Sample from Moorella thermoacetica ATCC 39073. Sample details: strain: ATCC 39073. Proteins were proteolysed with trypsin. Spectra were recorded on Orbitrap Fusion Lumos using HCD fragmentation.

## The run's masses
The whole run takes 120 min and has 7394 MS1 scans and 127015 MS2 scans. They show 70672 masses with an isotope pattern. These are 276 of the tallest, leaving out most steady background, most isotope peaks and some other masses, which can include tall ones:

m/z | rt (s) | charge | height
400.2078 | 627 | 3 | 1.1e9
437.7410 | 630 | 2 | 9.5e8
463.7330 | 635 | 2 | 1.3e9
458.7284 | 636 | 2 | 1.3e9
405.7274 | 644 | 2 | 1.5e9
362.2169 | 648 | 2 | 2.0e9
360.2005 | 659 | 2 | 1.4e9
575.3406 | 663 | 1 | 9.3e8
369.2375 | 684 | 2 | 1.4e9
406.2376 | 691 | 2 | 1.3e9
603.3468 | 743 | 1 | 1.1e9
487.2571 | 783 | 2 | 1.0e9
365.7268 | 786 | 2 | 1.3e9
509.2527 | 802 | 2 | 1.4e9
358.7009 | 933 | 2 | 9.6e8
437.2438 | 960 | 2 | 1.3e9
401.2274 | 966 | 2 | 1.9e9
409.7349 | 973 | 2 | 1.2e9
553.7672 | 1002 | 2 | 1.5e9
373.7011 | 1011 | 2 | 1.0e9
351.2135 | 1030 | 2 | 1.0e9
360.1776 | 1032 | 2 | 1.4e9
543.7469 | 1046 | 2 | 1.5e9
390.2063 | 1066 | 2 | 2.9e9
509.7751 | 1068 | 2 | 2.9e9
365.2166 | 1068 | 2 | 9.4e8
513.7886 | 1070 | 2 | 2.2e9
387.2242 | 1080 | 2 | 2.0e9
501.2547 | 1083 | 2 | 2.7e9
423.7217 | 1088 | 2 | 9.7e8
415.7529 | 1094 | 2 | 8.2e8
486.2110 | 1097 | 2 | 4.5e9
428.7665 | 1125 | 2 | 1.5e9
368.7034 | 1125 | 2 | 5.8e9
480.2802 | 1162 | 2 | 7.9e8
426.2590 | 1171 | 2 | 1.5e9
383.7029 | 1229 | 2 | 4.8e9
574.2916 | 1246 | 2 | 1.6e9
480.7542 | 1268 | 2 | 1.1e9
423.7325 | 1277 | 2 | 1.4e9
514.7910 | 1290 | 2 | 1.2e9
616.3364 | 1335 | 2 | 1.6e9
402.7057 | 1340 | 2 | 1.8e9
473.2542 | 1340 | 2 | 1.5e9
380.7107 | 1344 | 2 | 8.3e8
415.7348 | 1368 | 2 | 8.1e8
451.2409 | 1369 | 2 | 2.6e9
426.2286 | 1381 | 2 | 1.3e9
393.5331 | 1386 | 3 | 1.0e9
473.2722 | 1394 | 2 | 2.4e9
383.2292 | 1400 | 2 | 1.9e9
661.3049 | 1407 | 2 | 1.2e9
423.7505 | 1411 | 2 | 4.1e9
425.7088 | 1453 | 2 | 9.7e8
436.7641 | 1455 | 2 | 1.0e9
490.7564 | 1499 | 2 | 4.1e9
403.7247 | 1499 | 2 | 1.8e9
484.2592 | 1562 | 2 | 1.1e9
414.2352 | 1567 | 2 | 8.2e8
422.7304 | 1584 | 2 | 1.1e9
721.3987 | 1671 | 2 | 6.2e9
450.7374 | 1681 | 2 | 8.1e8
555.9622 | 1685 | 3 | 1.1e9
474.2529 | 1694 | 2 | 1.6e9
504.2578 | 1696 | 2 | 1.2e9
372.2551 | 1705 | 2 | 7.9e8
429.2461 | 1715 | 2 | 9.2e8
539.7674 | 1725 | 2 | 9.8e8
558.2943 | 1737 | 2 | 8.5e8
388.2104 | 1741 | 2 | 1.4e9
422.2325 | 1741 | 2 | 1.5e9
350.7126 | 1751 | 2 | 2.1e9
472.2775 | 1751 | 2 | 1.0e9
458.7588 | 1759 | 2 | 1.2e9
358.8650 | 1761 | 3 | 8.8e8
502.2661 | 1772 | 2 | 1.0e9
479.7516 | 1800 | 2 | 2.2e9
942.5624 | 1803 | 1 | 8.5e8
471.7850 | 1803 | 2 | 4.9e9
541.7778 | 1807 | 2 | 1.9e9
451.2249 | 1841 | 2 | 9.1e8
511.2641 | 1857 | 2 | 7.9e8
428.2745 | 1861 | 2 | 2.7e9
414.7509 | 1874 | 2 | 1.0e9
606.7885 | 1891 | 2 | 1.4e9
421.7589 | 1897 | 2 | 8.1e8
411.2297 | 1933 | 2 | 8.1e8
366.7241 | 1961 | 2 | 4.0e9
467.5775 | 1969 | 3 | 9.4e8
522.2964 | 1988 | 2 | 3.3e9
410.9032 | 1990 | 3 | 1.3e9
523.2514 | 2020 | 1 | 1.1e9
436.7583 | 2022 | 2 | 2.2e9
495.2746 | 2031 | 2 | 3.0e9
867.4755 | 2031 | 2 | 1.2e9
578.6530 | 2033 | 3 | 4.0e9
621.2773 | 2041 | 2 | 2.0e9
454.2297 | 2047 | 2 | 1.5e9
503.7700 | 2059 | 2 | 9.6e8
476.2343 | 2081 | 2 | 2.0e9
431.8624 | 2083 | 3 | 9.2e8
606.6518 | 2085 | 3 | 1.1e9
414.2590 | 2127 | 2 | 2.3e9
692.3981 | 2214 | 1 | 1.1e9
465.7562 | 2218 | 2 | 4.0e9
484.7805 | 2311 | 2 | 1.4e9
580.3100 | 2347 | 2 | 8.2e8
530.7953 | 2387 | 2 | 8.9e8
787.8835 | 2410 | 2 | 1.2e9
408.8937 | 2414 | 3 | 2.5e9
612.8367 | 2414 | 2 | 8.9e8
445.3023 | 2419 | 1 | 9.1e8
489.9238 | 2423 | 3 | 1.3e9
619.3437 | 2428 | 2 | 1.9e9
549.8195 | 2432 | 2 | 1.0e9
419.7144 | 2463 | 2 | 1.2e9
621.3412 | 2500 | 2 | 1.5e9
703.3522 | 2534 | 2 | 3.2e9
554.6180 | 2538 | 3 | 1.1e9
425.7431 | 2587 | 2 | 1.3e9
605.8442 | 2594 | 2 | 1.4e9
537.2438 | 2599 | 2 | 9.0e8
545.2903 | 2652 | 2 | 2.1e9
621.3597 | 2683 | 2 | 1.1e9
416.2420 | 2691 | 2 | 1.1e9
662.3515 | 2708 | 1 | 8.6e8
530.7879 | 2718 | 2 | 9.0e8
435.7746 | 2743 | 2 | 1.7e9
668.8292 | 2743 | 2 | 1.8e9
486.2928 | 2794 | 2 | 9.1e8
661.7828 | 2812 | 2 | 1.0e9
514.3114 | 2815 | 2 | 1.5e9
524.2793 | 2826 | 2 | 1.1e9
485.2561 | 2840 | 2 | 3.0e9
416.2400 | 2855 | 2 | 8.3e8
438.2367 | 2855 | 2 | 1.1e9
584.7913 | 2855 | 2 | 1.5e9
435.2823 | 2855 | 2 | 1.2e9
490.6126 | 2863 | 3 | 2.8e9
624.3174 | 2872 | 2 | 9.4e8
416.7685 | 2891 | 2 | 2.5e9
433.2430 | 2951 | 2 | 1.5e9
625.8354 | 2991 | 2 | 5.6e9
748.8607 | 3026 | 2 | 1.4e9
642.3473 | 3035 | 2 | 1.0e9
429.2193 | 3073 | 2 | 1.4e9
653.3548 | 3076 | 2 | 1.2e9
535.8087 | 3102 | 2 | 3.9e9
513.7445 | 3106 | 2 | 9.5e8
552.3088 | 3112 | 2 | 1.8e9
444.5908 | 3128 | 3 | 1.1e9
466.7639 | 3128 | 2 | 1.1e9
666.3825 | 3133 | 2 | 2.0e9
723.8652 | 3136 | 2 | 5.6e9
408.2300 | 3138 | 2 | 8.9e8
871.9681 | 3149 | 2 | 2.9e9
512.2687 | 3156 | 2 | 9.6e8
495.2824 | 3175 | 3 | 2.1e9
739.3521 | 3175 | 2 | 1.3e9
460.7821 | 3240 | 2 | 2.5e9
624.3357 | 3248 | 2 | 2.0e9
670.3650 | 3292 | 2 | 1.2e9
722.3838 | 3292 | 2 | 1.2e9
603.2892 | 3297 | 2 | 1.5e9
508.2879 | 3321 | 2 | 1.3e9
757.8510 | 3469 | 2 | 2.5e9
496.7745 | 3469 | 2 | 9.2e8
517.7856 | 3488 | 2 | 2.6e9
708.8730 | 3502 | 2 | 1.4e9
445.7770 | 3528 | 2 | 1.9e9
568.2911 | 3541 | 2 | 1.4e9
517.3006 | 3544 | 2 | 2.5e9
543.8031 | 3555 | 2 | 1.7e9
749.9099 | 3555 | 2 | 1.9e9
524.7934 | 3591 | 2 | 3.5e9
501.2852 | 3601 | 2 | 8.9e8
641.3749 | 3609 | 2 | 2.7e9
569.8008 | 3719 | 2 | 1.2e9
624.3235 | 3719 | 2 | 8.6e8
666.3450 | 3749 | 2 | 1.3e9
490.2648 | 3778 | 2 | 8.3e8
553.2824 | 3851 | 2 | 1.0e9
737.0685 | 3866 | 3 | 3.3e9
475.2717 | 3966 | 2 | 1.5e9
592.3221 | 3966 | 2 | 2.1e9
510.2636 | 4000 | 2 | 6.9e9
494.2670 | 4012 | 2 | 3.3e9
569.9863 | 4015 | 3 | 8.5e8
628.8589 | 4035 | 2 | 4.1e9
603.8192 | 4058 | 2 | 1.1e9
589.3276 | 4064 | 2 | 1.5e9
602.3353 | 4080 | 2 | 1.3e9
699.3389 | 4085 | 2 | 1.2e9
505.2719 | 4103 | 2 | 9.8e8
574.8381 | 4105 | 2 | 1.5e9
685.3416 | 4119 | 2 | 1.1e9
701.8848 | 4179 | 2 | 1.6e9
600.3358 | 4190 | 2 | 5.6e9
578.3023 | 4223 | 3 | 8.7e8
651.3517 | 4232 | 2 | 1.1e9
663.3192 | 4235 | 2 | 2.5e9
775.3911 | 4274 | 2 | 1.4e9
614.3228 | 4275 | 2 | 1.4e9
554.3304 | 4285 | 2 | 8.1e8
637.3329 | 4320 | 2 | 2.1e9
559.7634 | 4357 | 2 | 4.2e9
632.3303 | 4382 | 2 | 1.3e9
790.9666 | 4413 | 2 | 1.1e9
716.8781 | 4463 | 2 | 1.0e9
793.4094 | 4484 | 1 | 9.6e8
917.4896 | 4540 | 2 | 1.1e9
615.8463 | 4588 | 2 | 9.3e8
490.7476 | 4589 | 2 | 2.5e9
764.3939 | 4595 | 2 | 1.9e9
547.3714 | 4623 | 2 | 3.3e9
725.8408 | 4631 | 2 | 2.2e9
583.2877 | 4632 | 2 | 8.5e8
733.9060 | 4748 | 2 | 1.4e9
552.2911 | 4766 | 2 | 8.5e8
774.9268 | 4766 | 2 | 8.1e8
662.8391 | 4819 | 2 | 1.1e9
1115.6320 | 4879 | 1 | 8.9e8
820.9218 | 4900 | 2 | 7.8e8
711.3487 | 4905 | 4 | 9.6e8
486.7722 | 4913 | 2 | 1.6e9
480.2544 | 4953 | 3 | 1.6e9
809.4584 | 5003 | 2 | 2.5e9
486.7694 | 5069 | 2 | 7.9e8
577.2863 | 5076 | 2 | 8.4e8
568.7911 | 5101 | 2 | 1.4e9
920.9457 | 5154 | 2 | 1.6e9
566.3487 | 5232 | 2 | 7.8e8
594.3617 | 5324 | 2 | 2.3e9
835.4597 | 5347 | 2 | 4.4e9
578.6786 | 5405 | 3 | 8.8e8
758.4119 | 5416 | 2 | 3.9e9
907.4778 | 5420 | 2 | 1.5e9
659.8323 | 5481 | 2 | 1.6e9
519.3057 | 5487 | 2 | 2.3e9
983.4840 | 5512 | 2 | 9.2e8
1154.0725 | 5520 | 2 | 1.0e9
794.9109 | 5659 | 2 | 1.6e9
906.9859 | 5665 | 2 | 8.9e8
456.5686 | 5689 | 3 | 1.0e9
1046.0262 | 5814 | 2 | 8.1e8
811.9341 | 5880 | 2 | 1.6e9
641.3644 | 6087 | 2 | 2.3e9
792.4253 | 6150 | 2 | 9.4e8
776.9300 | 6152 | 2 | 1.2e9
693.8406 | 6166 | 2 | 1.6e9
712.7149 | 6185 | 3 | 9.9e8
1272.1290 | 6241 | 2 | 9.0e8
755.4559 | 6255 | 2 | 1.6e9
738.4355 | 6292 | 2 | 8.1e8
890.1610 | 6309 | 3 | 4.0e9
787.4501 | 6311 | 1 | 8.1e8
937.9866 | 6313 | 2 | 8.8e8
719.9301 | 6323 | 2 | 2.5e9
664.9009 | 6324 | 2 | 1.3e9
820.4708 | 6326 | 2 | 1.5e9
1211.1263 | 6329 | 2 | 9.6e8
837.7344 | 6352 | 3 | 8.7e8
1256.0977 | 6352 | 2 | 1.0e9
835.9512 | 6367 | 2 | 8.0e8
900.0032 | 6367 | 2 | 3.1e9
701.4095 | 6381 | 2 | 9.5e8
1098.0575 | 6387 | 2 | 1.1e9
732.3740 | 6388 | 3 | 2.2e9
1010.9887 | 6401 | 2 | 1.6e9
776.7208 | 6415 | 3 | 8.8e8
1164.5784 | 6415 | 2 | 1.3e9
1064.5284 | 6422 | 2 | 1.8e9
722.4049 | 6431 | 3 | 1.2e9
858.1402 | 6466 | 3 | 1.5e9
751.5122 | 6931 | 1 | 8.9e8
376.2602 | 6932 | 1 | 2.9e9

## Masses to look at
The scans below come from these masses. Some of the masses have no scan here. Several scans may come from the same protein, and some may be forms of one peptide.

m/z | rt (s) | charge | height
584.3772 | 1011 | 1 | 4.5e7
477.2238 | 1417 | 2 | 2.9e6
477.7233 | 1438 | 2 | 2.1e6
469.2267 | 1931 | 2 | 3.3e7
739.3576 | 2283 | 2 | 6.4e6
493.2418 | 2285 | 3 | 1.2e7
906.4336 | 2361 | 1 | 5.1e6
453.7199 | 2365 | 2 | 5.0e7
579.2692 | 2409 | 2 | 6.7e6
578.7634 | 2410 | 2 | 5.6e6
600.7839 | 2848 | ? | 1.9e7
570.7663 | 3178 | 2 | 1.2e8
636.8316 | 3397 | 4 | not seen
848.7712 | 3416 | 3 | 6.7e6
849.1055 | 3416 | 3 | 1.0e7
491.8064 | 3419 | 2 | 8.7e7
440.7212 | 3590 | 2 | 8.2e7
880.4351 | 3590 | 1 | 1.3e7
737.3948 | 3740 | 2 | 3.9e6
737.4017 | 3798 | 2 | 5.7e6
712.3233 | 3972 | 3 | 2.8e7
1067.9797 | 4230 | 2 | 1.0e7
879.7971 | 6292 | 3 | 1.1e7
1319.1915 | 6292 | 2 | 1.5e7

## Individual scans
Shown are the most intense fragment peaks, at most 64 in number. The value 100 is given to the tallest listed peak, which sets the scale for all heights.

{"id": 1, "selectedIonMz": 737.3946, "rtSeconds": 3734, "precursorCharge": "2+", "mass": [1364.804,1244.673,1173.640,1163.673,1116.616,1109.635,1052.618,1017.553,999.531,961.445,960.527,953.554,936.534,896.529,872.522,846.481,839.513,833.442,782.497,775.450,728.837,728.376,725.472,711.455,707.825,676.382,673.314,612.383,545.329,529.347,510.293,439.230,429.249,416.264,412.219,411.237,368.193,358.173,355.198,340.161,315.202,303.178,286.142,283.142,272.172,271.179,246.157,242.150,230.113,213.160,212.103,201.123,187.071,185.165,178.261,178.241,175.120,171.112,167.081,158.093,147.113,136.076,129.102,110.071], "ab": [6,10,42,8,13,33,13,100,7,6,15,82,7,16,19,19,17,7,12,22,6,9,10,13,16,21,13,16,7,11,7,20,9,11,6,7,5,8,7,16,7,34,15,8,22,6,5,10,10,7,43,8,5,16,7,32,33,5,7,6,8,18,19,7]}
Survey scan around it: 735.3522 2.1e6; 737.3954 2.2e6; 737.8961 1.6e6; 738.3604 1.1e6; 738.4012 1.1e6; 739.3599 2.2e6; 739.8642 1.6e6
Potential peptides:
1. GTAAGVGNAVM(+15.99)LIGAR (prob. 99%)
Annotated peaks:
y1-17	158.093
internal AV	171.112
y1	175.120
b3-18	212.103
b3	230.113
internal IGA	242.150
y2	246.157
b4-18	283.142
y3	303.178
b5-18	340.161
b5	358.173
y4	416.264
b6-18	439.230
y5	529.347
y6-64	612.383
y6	676.382
y7-64	711.455
y7	775.450
y8	846.481
y9-64	896.529
y10-64	953.554
y9	960.527
y10	1017.553
y11-64	1052.618
y12-64	1109.635
y11	1116.616
y12	1173.640
y13	1244.673

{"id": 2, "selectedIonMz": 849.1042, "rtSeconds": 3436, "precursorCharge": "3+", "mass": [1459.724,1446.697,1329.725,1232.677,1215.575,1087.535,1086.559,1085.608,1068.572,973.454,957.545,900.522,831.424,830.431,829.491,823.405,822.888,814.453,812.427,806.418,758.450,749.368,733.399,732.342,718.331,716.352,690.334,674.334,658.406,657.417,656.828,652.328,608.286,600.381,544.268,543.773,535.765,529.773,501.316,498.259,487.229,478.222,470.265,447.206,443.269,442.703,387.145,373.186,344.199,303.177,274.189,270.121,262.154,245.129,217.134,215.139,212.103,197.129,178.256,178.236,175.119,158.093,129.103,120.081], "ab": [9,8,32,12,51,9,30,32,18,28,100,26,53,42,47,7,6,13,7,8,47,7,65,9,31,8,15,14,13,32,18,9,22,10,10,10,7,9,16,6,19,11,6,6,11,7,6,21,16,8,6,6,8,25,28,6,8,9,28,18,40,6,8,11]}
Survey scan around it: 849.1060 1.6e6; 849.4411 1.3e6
Potential peptides:
1. IESHNHPSAIEPFQGAATGVGGIVR at M+1 (prob. 99%)
Annotated peaks:
imm F	120.081
y1-17	158.093
y1	175.119
a2	215.139
internal PF-28	217.134
internal PF	245.129
y2	274.189
internal PFQ	373.186
b8-18^2	442.703
y11-18^2	470.265
b9-18^2	478.222
b9^2	487.229
internal PSAIE	498.259
y5	501.316
b10^2	543.773
y6	600.381
b11^2	608.286
b12^2	656.828
a6	690.334
b6	718.331
y8	758.450
b15^2	822.888
y9	829.491
y10	900.522
y11	957.545
b9	973.454
y12-17	1068.572
y12	1085.608
b11	1215.575
y13	1232.677
y14	1329.725
b13	1459.724

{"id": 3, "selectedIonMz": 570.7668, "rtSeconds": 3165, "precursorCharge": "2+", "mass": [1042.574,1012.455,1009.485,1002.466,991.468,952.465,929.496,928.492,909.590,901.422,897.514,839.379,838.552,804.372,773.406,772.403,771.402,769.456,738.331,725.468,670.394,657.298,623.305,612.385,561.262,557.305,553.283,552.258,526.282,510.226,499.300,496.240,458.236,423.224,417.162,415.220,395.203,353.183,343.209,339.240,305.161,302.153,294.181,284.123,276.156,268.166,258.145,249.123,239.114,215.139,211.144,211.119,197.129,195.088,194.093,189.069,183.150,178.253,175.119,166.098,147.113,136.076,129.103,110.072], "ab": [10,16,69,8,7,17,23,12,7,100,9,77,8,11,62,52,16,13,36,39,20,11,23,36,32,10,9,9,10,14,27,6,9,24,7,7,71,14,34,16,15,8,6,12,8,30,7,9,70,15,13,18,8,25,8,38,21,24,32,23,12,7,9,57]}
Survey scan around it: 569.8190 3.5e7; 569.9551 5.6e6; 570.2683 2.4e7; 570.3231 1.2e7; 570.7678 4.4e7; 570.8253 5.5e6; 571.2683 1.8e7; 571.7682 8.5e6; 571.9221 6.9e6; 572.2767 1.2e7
Potential peptides:
1. MGLTDAEFEK (prob. 99%)
Annotated peaks:
y1-18	129.103
y1	147.113
b2	189.069
y2-18	258.145
y2	276.156
b3	302.153
internal TDAE	417.162
y3	423.224
y9-18^2	496.240
y5	623.305
y6	738.331
y7	839.379
y8	952.465
y9-18	991.468
y9	1009.485
Probable co-eluting peptide: EIQVLVDPAR, charge 2, m/z 570.32; its peaks: y1 175.119, y3 343.209, y4 458.236, y5 557.305, y6 670.394, y7 769.456, y8 897.514

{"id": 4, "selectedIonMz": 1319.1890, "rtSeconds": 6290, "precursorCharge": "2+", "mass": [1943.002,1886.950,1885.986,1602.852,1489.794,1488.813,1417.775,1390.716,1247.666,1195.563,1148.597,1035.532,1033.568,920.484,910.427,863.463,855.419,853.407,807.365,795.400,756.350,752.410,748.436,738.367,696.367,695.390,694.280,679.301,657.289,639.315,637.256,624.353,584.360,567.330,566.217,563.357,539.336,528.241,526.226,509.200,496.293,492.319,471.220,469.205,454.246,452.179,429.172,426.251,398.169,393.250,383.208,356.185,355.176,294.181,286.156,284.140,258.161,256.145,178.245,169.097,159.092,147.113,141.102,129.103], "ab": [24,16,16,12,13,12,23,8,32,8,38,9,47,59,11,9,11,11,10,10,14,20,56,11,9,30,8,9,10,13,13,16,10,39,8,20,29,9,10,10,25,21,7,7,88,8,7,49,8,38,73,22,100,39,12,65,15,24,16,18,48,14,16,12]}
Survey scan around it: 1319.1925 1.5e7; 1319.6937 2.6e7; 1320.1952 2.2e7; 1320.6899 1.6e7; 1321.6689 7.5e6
Potential peptides:
1. APWVLQGPGENAGIVDIGDGQAVVFK (prob. 99%)
Annotated peaks:
y1-18	129.103
a2	141.102
y1	147.113
imm W	159.092
b2	169.097
internal PW-28	256.145
internal WV-28	258.161
internal PW	284.140
internal WV	286.156
y2	294.181
b3	355.176
internal PWV	383.208
y3	393.250
internal PGEN	398.169
a4	426.251
b4	454.246
internal PGENA	469.205
y4	492.319
internal PWVL	496.293
internal PGENAG	526.226
a5	539.336
y5	563.357
b5	567.330
internal PWVLQ	624.353
b6	695.390
y7	748.436
b7	752.410
y8	863.463
y9	920.484
y10	1033.568
b10	1035.532
y11	1148.597
y12	1247.666
b14	1390.716
y14	1417.775
y15	1488.813
b15	1489.794
y16	1602.852
y20	1943.002

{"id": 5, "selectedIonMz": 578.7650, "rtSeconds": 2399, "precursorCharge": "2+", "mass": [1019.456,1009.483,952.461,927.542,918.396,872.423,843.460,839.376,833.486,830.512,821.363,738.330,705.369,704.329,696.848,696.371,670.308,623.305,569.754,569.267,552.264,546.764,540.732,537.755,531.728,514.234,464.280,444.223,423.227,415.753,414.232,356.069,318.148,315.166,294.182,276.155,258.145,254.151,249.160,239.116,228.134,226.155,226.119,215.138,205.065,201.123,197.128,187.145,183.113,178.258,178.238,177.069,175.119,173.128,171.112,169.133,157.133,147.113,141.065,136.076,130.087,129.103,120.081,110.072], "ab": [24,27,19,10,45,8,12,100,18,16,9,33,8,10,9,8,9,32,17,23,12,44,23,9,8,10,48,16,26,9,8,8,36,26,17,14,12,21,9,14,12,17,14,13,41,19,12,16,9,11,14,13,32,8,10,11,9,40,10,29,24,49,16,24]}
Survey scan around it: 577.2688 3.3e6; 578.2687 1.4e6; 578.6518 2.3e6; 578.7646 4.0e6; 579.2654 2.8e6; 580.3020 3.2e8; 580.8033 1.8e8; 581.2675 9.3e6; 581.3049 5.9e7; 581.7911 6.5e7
Relative to scan 3, the neutral mass is about 16.00 Da heavier. Recurring here: that scan's y1, y2, y3, y5, y6, y7, y8 and y9. Shifted by that mass: that scan's b2 to 205.065, b3 to 318.148.
Potential peptides:
1. M(+15.99)GLTDAEFEK (prob. 99%)
Annotated peaks:
imm F	120.081
y1-18	129.103
y1-17	130.087
b2-64	141.065
y1	147.113
a2	177.069
b2	205.065
b3-64	254.151
y2-18	258.145
y2	276.155
b3	318.148
y3	423.227
precursor-64^2	546.764
y4	552.264
precursor-18^2	569.754
y5	623.305
b7-64	670.308
y6	738.330
y7-18	821.363
y7	839.376
y8	952.461
y9	1009.483

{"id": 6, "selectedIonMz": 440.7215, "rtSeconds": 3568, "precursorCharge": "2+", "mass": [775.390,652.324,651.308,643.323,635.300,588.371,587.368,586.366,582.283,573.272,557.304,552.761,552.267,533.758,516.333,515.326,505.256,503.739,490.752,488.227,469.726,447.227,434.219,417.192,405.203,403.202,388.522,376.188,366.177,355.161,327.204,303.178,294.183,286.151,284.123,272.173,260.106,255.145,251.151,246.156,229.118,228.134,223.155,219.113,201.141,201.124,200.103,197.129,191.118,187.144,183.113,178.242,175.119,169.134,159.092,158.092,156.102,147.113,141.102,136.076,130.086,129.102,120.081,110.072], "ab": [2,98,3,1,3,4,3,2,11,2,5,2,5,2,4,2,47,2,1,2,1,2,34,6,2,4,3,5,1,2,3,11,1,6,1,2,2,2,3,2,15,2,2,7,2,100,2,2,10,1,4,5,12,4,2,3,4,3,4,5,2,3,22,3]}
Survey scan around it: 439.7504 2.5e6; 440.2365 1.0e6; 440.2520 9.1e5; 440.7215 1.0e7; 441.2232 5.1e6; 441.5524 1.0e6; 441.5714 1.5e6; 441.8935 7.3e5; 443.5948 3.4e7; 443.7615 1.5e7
Potential peptides:
1. DIFAMGAR (prob. 99%)
Annotated peaks:
imm F	120.081
y1-17	158.092
y1	175.119
internal FA-28	191.118
a2	201.124
internal FA	219.113
b2	229.118
y2	246.156
internal AMG	260.106
y3-17	286.151
y3	303.178
b3	376.188
y4-17	417.192
y4	434.219
b4	447.227
y5-17	488.227
y5	505.256
y6-17	635.300
y6	652.324

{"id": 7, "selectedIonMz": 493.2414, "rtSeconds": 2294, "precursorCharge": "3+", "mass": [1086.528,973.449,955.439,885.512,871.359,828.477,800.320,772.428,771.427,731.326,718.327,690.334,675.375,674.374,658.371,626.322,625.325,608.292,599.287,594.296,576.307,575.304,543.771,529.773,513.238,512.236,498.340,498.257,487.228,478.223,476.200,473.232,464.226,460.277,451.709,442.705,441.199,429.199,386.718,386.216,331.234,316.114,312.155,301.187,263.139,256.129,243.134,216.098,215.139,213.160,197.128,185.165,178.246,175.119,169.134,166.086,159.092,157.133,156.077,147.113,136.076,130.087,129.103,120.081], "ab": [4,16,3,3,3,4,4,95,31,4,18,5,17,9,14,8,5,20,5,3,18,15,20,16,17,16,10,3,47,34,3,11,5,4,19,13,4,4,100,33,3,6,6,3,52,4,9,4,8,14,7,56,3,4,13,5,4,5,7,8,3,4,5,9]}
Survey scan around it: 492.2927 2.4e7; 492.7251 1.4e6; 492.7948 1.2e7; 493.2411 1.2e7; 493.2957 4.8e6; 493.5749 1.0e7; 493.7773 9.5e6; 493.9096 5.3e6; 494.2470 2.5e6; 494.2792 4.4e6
Potential peptides:
1. IESHNHPSAIEPF (prob. 99%)
Annotated peaks:
imm F	120.081
y1	166.086
a2	215.139
b2	243.134
internal PSA	256.129
y2	263.139
b3-18	312.155
b8-18^2	442.705
b8^2	451.709
internal SHNH	476.200
b9-18^2	478.223
b9^2	487.228
internal PSAIE	498.257
b10^2	543.771
y5	576.307
b11-18^2	599.287
b11^2	608.292
a6	690.334
b6	718.327
b9-18	955.439
b9	973.449
b10	1086.528

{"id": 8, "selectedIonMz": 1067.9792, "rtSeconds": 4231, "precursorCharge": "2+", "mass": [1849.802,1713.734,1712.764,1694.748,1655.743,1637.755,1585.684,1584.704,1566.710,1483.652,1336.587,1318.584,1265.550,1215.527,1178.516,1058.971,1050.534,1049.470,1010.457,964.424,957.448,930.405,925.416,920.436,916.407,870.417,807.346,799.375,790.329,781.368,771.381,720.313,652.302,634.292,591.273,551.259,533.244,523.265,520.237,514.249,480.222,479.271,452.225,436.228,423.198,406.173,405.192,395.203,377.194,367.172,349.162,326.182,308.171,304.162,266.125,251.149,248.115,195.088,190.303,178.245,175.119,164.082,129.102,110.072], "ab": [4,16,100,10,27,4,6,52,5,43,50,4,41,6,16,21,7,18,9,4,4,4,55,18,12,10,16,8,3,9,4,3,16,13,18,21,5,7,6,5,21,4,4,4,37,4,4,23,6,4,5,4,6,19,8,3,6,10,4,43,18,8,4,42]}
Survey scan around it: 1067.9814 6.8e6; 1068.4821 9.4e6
Potential peptides:
1. DGIHGATFASEELSEASEER (prob. 99%)
Annotated peaks:
imm H	110.072
y1	175.119
internal HG	195.088
internal IH	251.149
internal HGA	266.125
y2	304.162
internal GIH	308.171
internal HGAT	367.172
a4	395.203
b4-18	405.192
b4	423.198
a5	452.225
b5	480.222
y4	520.237
a6	523.265
b6-18	533.244
b6	551.259
y5	591.273
b7-18	634.292
b7	652.302
y6	720.313
a8	771.381
b8-18	781.368
y7-17	790.329
b8	799.375
y7	807.346
b9	870.417
b18^2	916.407
y8	920.436
y17^2	925.416
b10	957.448
y19^2	1010.457
y9	1049.470
precursor-18^2	1058.971
y10	1178.516
b12	1215.527
y11	1265.550
y12-18	1318.584
y12	1336.587
y13	1483.652
y14-18	1566.710
y14	1584.704
y15	1655.743
y16-18	1694.748
y16	1712.764
y17	1849.802

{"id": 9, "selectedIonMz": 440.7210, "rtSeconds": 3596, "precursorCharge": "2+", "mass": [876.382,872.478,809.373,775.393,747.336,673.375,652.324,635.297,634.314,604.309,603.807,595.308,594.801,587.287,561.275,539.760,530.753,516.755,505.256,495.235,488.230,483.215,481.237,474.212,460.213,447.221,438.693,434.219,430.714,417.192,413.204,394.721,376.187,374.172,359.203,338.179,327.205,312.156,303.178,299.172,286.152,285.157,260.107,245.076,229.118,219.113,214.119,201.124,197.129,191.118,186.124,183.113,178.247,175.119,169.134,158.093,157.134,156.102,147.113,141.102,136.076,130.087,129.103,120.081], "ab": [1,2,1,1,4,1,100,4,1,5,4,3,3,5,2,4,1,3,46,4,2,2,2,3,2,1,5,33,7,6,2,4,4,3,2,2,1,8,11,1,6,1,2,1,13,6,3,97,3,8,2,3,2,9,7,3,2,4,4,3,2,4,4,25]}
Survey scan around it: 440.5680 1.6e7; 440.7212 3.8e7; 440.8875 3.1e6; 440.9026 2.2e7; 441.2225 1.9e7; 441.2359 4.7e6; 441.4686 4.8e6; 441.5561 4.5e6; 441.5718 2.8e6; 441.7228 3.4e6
Same precursor as scan 6 and at about the same time. Shared peaks include scan 6's b2, b3, b4, y1, y3, y4, y5 and y6.
Potential peptides:
1. DIFAMGAR (prob. 99%)
Annotated peaks:
imm F	120.081
y1-17	158.093
y1	175.119
internal FA-28	191.118
a2	201.124
internal FA	219.113
b2	229.118
internal AMG	260.107
y3-17	286.152
y3	303.178
b3	376.187
y4-17	417.192
y4	434.219
b4	447.221
y5-17	488.230
y5	505.256
y6	652.324

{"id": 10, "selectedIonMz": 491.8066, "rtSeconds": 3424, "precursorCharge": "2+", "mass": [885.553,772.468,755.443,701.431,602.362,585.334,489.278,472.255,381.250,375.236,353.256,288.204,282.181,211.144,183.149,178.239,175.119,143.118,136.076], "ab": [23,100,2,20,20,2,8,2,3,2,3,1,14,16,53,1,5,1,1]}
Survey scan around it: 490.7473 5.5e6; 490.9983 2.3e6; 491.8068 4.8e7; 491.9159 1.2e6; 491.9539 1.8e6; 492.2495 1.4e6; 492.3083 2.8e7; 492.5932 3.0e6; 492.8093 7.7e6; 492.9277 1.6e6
Potential peptides:
1. PIAVLNSLR (prob. 99%)
Annotated peaks:
y1	175.119
a2	183.149
b2	211.144
b3	282.181
y2	288.204
a4	353.256
y3	375.236
b4	381.250
y4-17	472.255
y4	489.278
y5-17	585.334
y5	602.362
y6	701.431
y7-17	755.443
y7	772.468
y8	885.553

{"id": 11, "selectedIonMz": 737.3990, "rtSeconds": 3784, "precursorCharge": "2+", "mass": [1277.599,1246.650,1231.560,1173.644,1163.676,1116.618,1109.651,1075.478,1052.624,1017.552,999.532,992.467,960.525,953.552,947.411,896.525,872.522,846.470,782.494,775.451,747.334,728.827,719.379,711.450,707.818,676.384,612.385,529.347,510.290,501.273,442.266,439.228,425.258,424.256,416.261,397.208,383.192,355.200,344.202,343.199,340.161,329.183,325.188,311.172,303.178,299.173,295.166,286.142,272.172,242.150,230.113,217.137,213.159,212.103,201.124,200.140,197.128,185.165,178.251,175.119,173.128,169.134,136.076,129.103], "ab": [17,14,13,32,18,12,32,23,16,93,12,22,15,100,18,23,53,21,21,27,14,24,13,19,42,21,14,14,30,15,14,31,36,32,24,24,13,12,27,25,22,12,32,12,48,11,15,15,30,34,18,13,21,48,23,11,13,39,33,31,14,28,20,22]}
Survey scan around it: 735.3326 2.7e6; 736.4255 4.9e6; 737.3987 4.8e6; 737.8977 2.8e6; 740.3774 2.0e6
Same precursor as scan 1. Recurring here: scan 1's y4, y5, y6, y7, y9, y10, y11 and y12.
Potential peptides:
1. GTAAGVGNAVM(+15.99)LIGAR (prob. 99%)
Annotated peaks:
y1	175.119
b3-18	212.103
b3	230.113
internal IGA	242.150
internal AAGV	299.173
y3	303.178
b5-18	340.161
y4	416.261
b6-18	439.228
y5	529.347
y6-64	612.385
y6	676.384
y7-64	711.450
y7	775.451
y8-64	782.494
y9-64	896.525
y10-64	953.552
y9	960.525
y10	1017.552
y11-64	1052.624
y11	1116.618
y12	1173.644

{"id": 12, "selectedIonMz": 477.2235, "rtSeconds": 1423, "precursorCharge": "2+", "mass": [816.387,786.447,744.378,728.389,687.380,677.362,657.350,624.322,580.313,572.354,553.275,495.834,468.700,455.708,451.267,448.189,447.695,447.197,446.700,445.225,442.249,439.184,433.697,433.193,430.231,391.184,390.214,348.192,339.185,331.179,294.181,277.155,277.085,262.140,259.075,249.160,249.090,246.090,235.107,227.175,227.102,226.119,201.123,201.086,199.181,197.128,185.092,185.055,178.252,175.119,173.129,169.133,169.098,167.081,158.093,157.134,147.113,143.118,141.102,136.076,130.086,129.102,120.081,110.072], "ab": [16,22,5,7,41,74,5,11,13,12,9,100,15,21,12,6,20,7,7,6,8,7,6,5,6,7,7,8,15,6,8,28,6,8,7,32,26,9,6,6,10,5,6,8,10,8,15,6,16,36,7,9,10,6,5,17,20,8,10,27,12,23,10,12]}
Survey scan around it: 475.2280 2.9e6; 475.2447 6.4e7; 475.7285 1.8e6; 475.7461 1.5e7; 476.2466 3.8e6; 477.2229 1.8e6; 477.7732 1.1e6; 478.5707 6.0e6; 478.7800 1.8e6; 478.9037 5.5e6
Potential peptides:
1. M(+15.99)EPEIYR (prob. 99%)
Annotated peaks:
imm Y	136.076
y1-17	158.093
y1	175.119
a2	249.090
b2-18	259.075
b2	277.085
y5^2	339.185
b4-64	439.184
precursor-64^2	445.225
y3	451.267
y4	580.313
y5	677.362

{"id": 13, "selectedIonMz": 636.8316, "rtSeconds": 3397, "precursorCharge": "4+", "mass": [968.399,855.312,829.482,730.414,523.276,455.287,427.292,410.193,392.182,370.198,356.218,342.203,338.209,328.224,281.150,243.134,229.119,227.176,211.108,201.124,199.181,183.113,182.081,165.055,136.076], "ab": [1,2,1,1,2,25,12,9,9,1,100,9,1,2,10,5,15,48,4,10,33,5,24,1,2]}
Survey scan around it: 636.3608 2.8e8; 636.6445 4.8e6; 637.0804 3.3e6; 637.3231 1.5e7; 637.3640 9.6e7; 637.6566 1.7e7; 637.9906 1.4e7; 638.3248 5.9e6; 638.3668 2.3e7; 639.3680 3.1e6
Potential peptides:
1. IESHNHPSAIEPFQGAATGVGGIVR (prob. 60%)
2. another sequence or form (prob. 40%)
Annotated peaks:
b2	243.134
y9	829.482

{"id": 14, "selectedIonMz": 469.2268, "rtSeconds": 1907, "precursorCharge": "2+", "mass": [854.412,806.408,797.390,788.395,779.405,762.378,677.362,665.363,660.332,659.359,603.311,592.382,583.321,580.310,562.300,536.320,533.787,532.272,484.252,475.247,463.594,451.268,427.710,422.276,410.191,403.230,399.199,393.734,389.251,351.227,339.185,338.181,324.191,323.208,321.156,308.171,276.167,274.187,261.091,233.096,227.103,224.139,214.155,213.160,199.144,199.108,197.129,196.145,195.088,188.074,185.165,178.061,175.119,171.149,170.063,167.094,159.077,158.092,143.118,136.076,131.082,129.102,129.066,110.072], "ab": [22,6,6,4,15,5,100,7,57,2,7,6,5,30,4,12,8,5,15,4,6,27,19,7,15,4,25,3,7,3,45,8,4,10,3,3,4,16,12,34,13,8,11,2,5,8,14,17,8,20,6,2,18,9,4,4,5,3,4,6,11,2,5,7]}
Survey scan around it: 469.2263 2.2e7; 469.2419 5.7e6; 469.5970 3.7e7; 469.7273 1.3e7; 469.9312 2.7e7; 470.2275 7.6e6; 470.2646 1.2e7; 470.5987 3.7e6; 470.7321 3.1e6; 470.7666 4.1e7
Compared with scan 12, this peptide measures about 15.99 Da lighter. Recurring here: that scan's y1, y3, y4, y5 and y5^2. Shifted by that mass: that scan's b2 to 261.091.
Potential peptides:
1. MEPEIYR (prob. 99%)
Annotated peaks:
imm Y	136.076
y1-17	158.092
y1	175.119
internal EP-28	199.108
internal EP	227.103
a2	233.096
b2	261.091
y2-17	321.156
y2	338.181
y5^2	339.185
y3	451.268
y4-18	562.300
y4	580.310
y5-17	660.332
y5	677.362
y6-18	788.395
y6	806.408
Probable co-eluting peptide: QIVVIGHGAEEVR, charge 3, m/z 469.60; its peaks: y2 274.187, y3 403.230, y4 532.272, y5 603.311, y7 797.390, y8 854.412

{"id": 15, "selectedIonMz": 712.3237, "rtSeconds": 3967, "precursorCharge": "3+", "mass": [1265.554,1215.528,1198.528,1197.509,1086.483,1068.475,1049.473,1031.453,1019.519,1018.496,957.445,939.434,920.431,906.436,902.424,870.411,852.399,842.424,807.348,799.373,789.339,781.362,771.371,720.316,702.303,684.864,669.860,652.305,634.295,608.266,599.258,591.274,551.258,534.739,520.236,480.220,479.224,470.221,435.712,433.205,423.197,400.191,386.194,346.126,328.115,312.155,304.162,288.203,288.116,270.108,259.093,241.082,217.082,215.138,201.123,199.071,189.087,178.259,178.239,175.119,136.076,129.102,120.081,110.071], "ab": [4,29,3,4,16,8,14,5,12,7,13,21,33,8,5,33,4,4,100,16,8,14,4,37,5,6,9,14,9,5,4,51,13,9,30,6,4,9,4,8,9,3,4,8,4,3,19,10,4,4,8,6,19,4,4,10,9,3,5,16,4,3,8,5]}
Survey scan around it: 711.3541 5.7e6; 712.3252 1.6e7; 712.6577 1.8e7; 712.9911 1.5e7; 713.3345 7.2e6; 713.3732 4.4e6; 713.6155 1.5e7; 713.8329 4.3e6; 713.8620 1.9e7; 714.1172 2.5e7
Same neutral mass as scan 8, at another charge, but 4 min earlier. The peaks in common include that scan's y2, y4, y5, y6, y7, y8, y9 and y11.
Potential peptides:
1. DGIHGATFASEELSEASEER (prob. 99%)
Annotated peaks:
imm H	110.071
imm F	120.081
y1	175.119
internal SE-28	189.087
internal SE-18	199.071
internal LS	201.123
internal SE	217.082
internal EE-18	241.082
internal EE	259.093
y2	304.162
internal SEE-18	328.115
internal SEE	346.126
b8^2	400.191
b4	423.197
y3	433.205
b9^2	435.712
b10-18^2	470.221
b10^2	479.224
b5	480.220
y4	520.236
b11-18^2	534.739
b6	551.258
y5	591.274
b12-18^2	599.258
b12^2	608.266
b7-18	634.295
b7	652.305
y6-18	702.303
y6	720.316
b8-18	781.362
y7-18	789.339
b8	799.373
y7	807.348
b9-18	852.399
b9	870.411
y8-18	902.424
y8	920.431
b10-18	939.434
b10	957.445
y9	1049.473
b11-18	1068.475
b11	1086.483
b12-18	1197.509
b12	1215.528
y11	1265.554

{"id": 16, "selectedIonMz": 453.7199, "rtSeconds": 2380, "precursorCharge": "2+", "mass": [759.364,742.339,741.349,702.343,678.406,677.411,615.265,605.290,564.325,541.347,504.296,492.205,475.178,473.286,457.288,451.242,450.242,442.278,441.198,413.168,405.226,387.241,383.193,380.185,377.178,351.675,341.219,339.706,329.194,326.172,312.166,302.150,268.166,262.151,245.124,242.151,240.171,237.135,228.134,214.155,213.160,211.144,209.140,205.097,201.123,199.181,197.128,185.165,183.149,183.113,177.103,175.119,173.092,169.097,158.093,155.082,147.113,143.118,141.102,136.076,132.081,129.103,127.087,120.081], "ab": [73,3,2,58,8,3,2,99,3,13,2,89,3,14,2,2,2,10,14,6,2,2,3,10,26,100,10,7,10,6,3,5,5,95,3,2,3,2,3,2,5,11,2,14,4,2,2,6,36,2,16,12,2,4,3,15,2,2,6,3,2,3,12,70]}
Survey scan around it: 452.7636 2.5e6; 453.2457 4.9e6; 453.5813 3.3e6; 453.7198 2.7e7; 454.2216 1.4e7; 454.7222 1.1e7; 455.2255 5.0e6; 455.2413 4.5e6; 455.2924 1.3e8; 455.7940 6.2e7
Potential peptides:
1. FGPLDDSR (prob. 99%)
Annotated peaks:
imm F	120.081
internal GP-28	127.087
internal GP	155.082
y1-17	158.093
y1	175.119
a2	177.103
internal PL-28	183.149
b2	205.097
internal PL	211.144
y2-17	245.124
y2	262.151
internal GPL	268.166
b3	302.150
internal PLD	326.172
y6^2	351.675
y3	377.178
y7^2	380.185
internal GPLD	383.193
internal PLDD	441.198
y4-17	475.178
y4	492.205
y5	605.290
y6	702.343
y7-18	741.349
y7-17	742.339
y7	759.364

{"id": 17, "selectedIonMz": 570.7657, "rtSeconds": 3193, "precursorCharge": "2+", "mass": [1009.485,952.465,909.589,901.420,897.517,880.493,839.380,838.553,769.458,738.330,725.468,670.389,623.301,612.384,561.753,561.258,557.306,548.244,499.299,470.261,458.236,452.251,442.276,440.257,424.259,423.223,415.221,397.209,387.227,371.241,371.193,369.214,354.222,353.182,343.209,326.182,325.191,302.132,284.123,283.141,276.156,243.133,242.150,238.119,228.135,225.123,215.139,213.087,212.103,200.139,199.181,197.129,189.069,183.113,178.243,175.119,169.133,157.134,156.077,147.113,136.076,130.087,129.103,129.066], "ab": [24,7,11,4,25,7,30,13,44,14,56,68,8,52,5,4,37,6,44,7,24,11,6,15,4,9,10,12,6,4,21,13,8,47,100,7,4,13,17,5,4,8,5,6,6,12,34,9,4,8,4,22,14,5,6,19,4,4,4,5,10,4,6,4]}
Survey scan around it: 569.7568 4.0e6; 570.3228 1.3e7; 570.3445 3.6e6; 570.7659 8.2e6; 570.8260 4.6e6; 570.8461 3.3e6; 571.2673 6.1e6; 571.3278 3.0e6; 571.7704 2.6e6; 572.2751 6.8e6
Same precursor as scan 3 and at about the same time. Shared peaks include scan 3's y1, y2, y3, y5, y6, y7, y8 and y9.
Potential peptides:
1. MGLTDAEFEK (prob. 90%)
Annotated peaks:
y1-18	129.103
y1-17	130.087
y1	147.113
b2	189.069
y2	276.156
y3	423.223
y5	623.301
y6	738.330
y7	839.380
y8	952.465
y9	1009.485
Probable co-eluting peptide: EIQVLVDPAR, charge 2, m/z 570.32; its peaks: y1 175.119, b2 243.133, y3 343.209, b3 371.193, y4 458.236, b4 470.261, y5 557.306, y6 670.389, y7 769.458, y8 897.517

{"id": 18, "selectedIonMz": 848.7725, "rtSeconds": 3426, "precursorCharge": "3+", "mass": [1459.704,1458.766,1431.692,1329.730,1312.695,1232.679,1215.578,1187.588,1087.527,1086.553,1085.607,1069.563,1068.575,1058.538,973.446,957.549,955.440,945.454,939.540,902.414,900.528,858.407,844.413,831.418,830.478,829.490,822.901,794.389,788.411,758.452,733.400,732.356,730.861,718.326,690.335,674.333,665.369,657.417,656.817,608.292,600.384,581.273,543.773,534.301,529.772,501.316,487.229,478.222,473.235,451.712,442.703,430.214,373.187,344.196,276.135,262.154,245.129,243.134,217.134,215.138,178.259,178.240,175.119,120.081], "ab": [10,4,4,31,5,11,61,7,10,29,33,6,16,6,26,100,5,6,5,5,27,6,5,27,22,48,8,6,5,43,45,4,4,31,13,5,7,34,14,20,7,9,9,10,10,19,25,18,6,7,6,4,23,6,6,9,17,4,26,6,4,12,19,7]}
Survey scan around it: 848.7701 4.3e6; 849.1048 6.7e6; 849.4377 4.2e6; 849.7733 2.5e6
Relative to scan 7, the neutral mass is about 1066.59 Da heavier. The peaks in common include that scan's b2, b6, b8^2, b9, b9^2, b10^2 and b11^2. Moved by the same mass: that scan's y1 to 1232.679 (y13 here), y2 to 1329.730 (y14 here).
Potential peptides:
1. IESHNHPSAIEPFQGAATGVGGIVR (prob. 99%)
Annotated peaks:
imm F	120.081
y1	175.119
a2	215.138
internal PF-28	217.134
b2	243.134
internal PF	245.129
internal FQ	276.135
internal PFQ	373.187
b8-18^2	442.703
b8^2	451.712
b9-18^2	478.222
b9^2	487.229
y5	501.316
y12-18^2	534.301
b10^2	543.773
b5	581.273
y6	600.384
b11^2	608.292
b12^2	656.817
y14^2	665.369
a6	690.335
b6	718.326
y8	758.452
b14^2	794.389
b15^2	822.901
y9	829.490
b16^2	858.407
y10	900.528
b8	902.414
y11-18	939.540
a9	945.454
b9-18	955.440
y11	957.549
b9	973.446
y12-17	1068.575
y12	1085.607
a11	1187.588
b11	1215.578
y13	1232.679
y14-17	1312.695
y14	1329.730
y15	1458.766
b13	1459.704

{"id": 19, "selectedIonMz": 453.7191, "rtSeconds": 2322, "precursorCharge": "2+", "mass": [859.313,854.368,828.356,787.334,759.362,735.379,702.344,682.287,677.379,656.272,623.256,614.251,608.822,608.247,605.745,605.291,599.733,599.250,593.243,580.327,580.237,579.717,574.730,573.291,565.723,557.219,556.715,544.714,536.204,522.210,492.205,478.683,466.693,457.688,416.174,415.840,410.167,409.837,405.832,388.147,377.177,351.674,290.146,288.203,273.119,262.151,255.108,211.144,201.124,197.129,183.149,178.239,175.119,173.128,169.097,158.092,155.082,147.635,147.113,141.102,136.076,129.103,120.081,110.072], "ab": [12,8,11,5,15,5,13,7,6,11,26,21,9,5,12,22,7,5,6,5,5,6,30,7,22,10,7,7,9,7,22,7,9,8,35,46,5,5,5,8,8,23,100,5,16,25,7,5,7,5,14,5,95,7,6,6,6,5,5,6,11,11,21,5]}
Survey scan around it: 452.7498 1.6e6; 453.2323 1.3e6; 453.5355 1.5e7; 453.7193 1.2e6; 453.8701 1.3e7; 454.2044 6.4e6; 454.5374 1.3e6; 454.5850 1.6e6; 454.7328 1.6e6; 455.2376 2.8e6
The same precursor as scan 16. Shared peaks include that scan's y1, y2, y3, y4, y5, y6, y6^2 and y7.
Potential peptides:
1. FGPLDDSR (prob. 99%)
Annotated peaks:
imm F	120.081
y1-17	158.092
y1	175.119
y2	262.151
y6^2	351.674
y3	377.177
y4	492.205
y5	605.291
y6	702.344
y7	759.362

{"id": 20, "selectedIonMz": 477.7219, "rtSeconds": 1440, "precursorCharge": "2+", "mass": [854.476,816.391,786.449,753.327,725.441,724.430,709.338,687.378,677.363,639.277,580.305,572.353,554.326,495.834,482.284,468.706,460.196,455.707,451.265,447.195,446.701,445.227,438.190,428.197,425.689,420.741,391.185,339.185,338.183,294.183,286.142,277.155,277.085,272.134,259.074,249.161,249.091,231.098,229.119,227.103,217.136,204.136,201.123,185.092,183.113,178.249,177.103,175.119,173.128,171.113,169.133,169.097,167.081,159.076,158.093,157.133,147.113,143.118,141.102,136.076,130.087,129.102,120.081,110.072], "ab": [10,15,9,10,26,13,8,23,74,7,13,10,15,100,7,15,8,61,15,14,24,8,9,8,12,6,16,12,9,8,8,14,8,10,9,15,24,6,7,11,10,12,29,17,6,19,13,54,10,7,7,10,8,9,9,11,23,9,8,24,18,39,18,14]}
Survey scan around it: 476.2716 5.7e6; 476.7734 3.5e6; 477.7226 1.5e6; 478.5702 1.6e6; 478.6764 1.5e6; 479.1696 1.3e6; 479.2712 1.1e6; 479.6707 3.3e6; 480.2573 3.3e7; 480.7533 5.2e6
Potential peptides:
1. M(+15.99)EPEIYR at M+1 (prob. 90%)
Annotated peaks:
imm Y	136.076
y1-17	158.093
y1	175.119
a2	249.091
b2-18	259.074
b2	277.085
y2	338.183
y5^2	339.185
precursor-64^2	445.227
y3	451.265
precursor-17^2	468.706
y4	580.305
y5	677.363

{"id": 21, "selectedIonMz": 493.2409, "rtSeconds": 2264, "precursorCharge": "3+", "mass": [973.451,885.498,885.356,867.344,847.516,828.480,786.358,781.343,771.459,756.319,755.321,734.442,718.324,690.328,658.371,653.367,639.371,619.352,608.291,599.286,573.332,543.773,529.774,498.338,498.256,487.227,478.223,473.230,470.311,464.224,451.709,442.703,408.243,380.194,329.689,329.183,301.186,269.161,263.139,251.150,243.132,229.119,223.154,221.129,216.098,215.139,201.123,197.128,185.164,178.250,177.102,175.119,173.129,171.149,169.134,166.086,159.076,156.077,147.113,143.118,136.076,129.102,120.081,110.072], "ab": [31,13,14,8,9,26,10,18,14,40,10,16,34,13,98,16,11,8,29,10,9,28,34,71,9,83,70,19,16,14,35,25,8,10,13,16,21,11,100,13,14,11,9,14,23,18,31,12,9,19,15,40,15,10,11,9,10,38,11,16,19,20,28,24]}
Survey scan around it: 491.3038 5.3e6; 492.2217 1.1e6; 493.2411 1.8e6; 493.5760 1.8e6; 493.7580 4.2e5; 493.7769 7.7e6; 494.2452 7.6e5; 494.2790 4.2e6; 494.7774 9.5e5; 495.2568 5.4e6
The same precursor as scan 7. Recurring here: scan 7's b6, b8^2, b9, b9^2, b10^2, b11^2, y1 and y2.
Potential peptides:
1. IESHNHPSAIEPF (prob. 99%)
Annotated peaks:
imm H	110.072
imm F	120.081
y1	166.086
a2	215.139
b2	243.132
y2	263.139
b8-18^2	442.703
b8^2	451.709
b9-18^2	478.223
b9^2	487.227
internal PSAIE	498.256
b10^2	543.773
b11-18^2	599.286
b11^2	608.291
a6	690.328
b6	718.324
b9	973.451

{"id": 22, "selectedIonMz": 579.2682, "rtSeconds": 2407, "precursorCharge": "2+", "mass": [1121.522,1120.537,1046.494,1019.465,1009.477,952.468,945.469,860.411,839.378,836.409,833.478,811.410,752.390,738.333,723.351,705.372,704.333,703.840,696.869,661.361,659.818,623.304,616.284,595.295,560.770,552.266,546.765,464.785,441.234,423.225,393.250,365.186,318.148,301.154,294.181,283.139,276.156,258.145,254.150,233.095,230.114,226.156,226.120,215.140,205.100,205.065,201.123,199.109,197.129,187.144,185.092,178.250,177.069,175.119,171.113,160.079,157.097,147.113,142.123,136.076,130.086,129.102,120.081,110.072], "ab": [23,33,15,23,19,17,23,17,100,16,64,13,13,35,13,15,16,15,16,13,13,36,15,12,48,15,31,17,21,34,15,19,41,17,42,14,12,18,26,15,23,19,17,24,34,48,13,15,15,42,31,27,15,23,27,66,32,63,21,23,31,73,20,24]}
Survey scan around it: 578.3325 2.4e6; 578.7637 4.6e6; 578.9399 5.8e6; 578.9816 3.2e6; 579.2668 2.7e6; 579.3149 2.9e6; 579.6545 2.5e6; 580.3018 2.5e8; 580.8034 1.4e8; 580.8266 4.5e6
Potential peptides:
1. M(+15.99)GLTDAEFEK at M+1 (prob. 99%)
Annotated peaks:
imm F	120.081
y1-18	129.102
y1-17	130.086
y1	147.113
a2	177.069
b2	205.065
b3-64	254.150
y2-18	258.145
y2	276.156
b3	318.148
y3	423.225
precursor-64^2	546.765
y4	552.266
y5	623.304
y6	738.333
y7	839.378
y8	952.468
y9	1009.477

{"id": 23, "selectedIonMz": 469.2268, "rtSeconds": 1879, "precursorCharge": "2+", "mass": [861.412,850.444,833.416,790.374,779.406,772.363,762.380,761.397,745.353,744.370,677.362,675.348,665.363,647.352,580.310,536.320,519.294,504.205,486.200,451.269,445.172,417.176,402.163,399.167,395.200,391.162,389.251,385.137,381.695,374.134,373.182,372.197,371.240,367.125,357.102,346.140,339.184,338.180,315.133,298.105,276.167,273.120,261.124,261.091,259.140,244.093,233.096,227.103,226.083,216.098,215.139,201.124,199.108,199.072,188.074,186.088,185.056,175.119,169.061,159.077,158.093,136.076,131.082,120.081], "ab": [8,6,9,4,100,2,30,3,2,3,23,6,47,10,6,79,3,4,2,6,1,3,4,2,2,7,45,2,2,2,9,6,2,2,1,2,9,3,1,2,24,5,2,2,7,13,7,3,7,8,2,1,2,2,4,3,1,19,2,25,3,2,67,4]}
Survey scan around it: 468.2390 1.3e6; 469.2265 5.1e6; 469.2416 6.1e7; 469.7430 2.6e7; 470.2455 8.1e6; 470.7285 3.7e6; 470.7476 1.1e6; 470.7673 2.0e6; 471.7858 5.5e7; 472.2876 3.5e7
Same precursor as scan 14 and at about the same time. Shared peaks include scan 14's b2, y1, y2, y3, y4, y5 and y5^2.
Potential peptides:
1. MEPEIYR (prob. 90%)
Annotated peaks:
imm Y	136.076
y1-17	158.093
y1	175.119
a2	233.096
b2	261.091
y2	338.180
y5^2	339.184
y3	451.269
y4	580.310
y5	677.362

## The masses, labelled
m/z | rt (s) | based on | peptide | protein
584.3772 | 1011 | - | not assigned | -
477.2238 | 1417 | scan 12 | M(+15.99)EPEIYR | purL
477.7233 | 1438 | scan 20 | M(+15.99)EPEIYR at M+1 | purL
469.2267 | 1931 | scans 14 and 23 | MEPEIYR | purL
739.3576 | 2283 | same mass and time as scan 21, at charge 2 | IESHNHPSAIEPF | purL
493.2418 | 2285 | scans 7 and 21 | IESHNHPSAIEPF | purL
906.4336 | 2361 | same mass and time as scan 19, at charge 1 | FGPLDDSR | purL
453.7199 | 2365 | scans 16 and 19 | FGPLDDSR | purL
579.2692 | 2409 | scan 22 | M(+15.99)GLTDAEFEK at M+1 | purL
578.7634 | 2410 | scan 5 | M(+15.99)GLTDAEFEK | purL
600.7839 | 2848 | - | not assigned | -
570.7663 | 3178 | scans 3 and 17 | MGLTDAEFEK | purL
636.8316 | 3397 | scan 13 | IESHNHPSAIEPFQGAATGVGGIVR (uncertain) | purL, if the peptide is right
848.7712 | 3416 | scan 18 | IESHNHPSAIEPFQGAATGVGGIVR | purL
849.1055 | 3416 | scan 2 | IESHNHPSAIEPFQGAATGVGGIVR at M+1 | purL
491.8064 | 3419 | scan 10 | PIAVLNSLR | purL
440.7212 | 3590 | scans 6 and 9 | DIFAMGAR | purL
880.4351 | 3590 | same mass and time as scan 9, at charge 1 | DIFAMGAR | purL
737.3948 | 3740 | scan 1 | GTAAGVGNAVM(+15.99)LIGAR | purL
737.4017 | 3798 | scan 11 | GTAAGVGNAVM(+15.99)LIGAR | purL
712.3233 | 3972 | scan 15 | DGIHGATFASEELSEASEER | purL
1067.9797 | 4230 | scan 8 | DGIHGATFASEELSEASEER | purL
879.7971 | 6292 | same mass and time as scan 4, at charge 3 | APWVLQGPGENAGIVDIGDGQAVVFK | purL
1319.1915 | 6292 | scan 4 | APWVLQGPGENAGIVDIGDGQAVVFK | purL

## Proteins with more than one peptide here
- Scans 1, 2, 3, 4, 5, 6, 7, 8, 9, 10, 11, 12, 14, 15, 16, 17, 18, 19, 20, 21, 22 and 23: 10 peptides of Phosphoribosylformylglycinamidine synthase subunit PurL (purL, Q2RGU5). These scans cover residues 1-7, 9-18, 59-134, 190-205 and 209-228 of its 733 residues. Scan 13 may belong here too.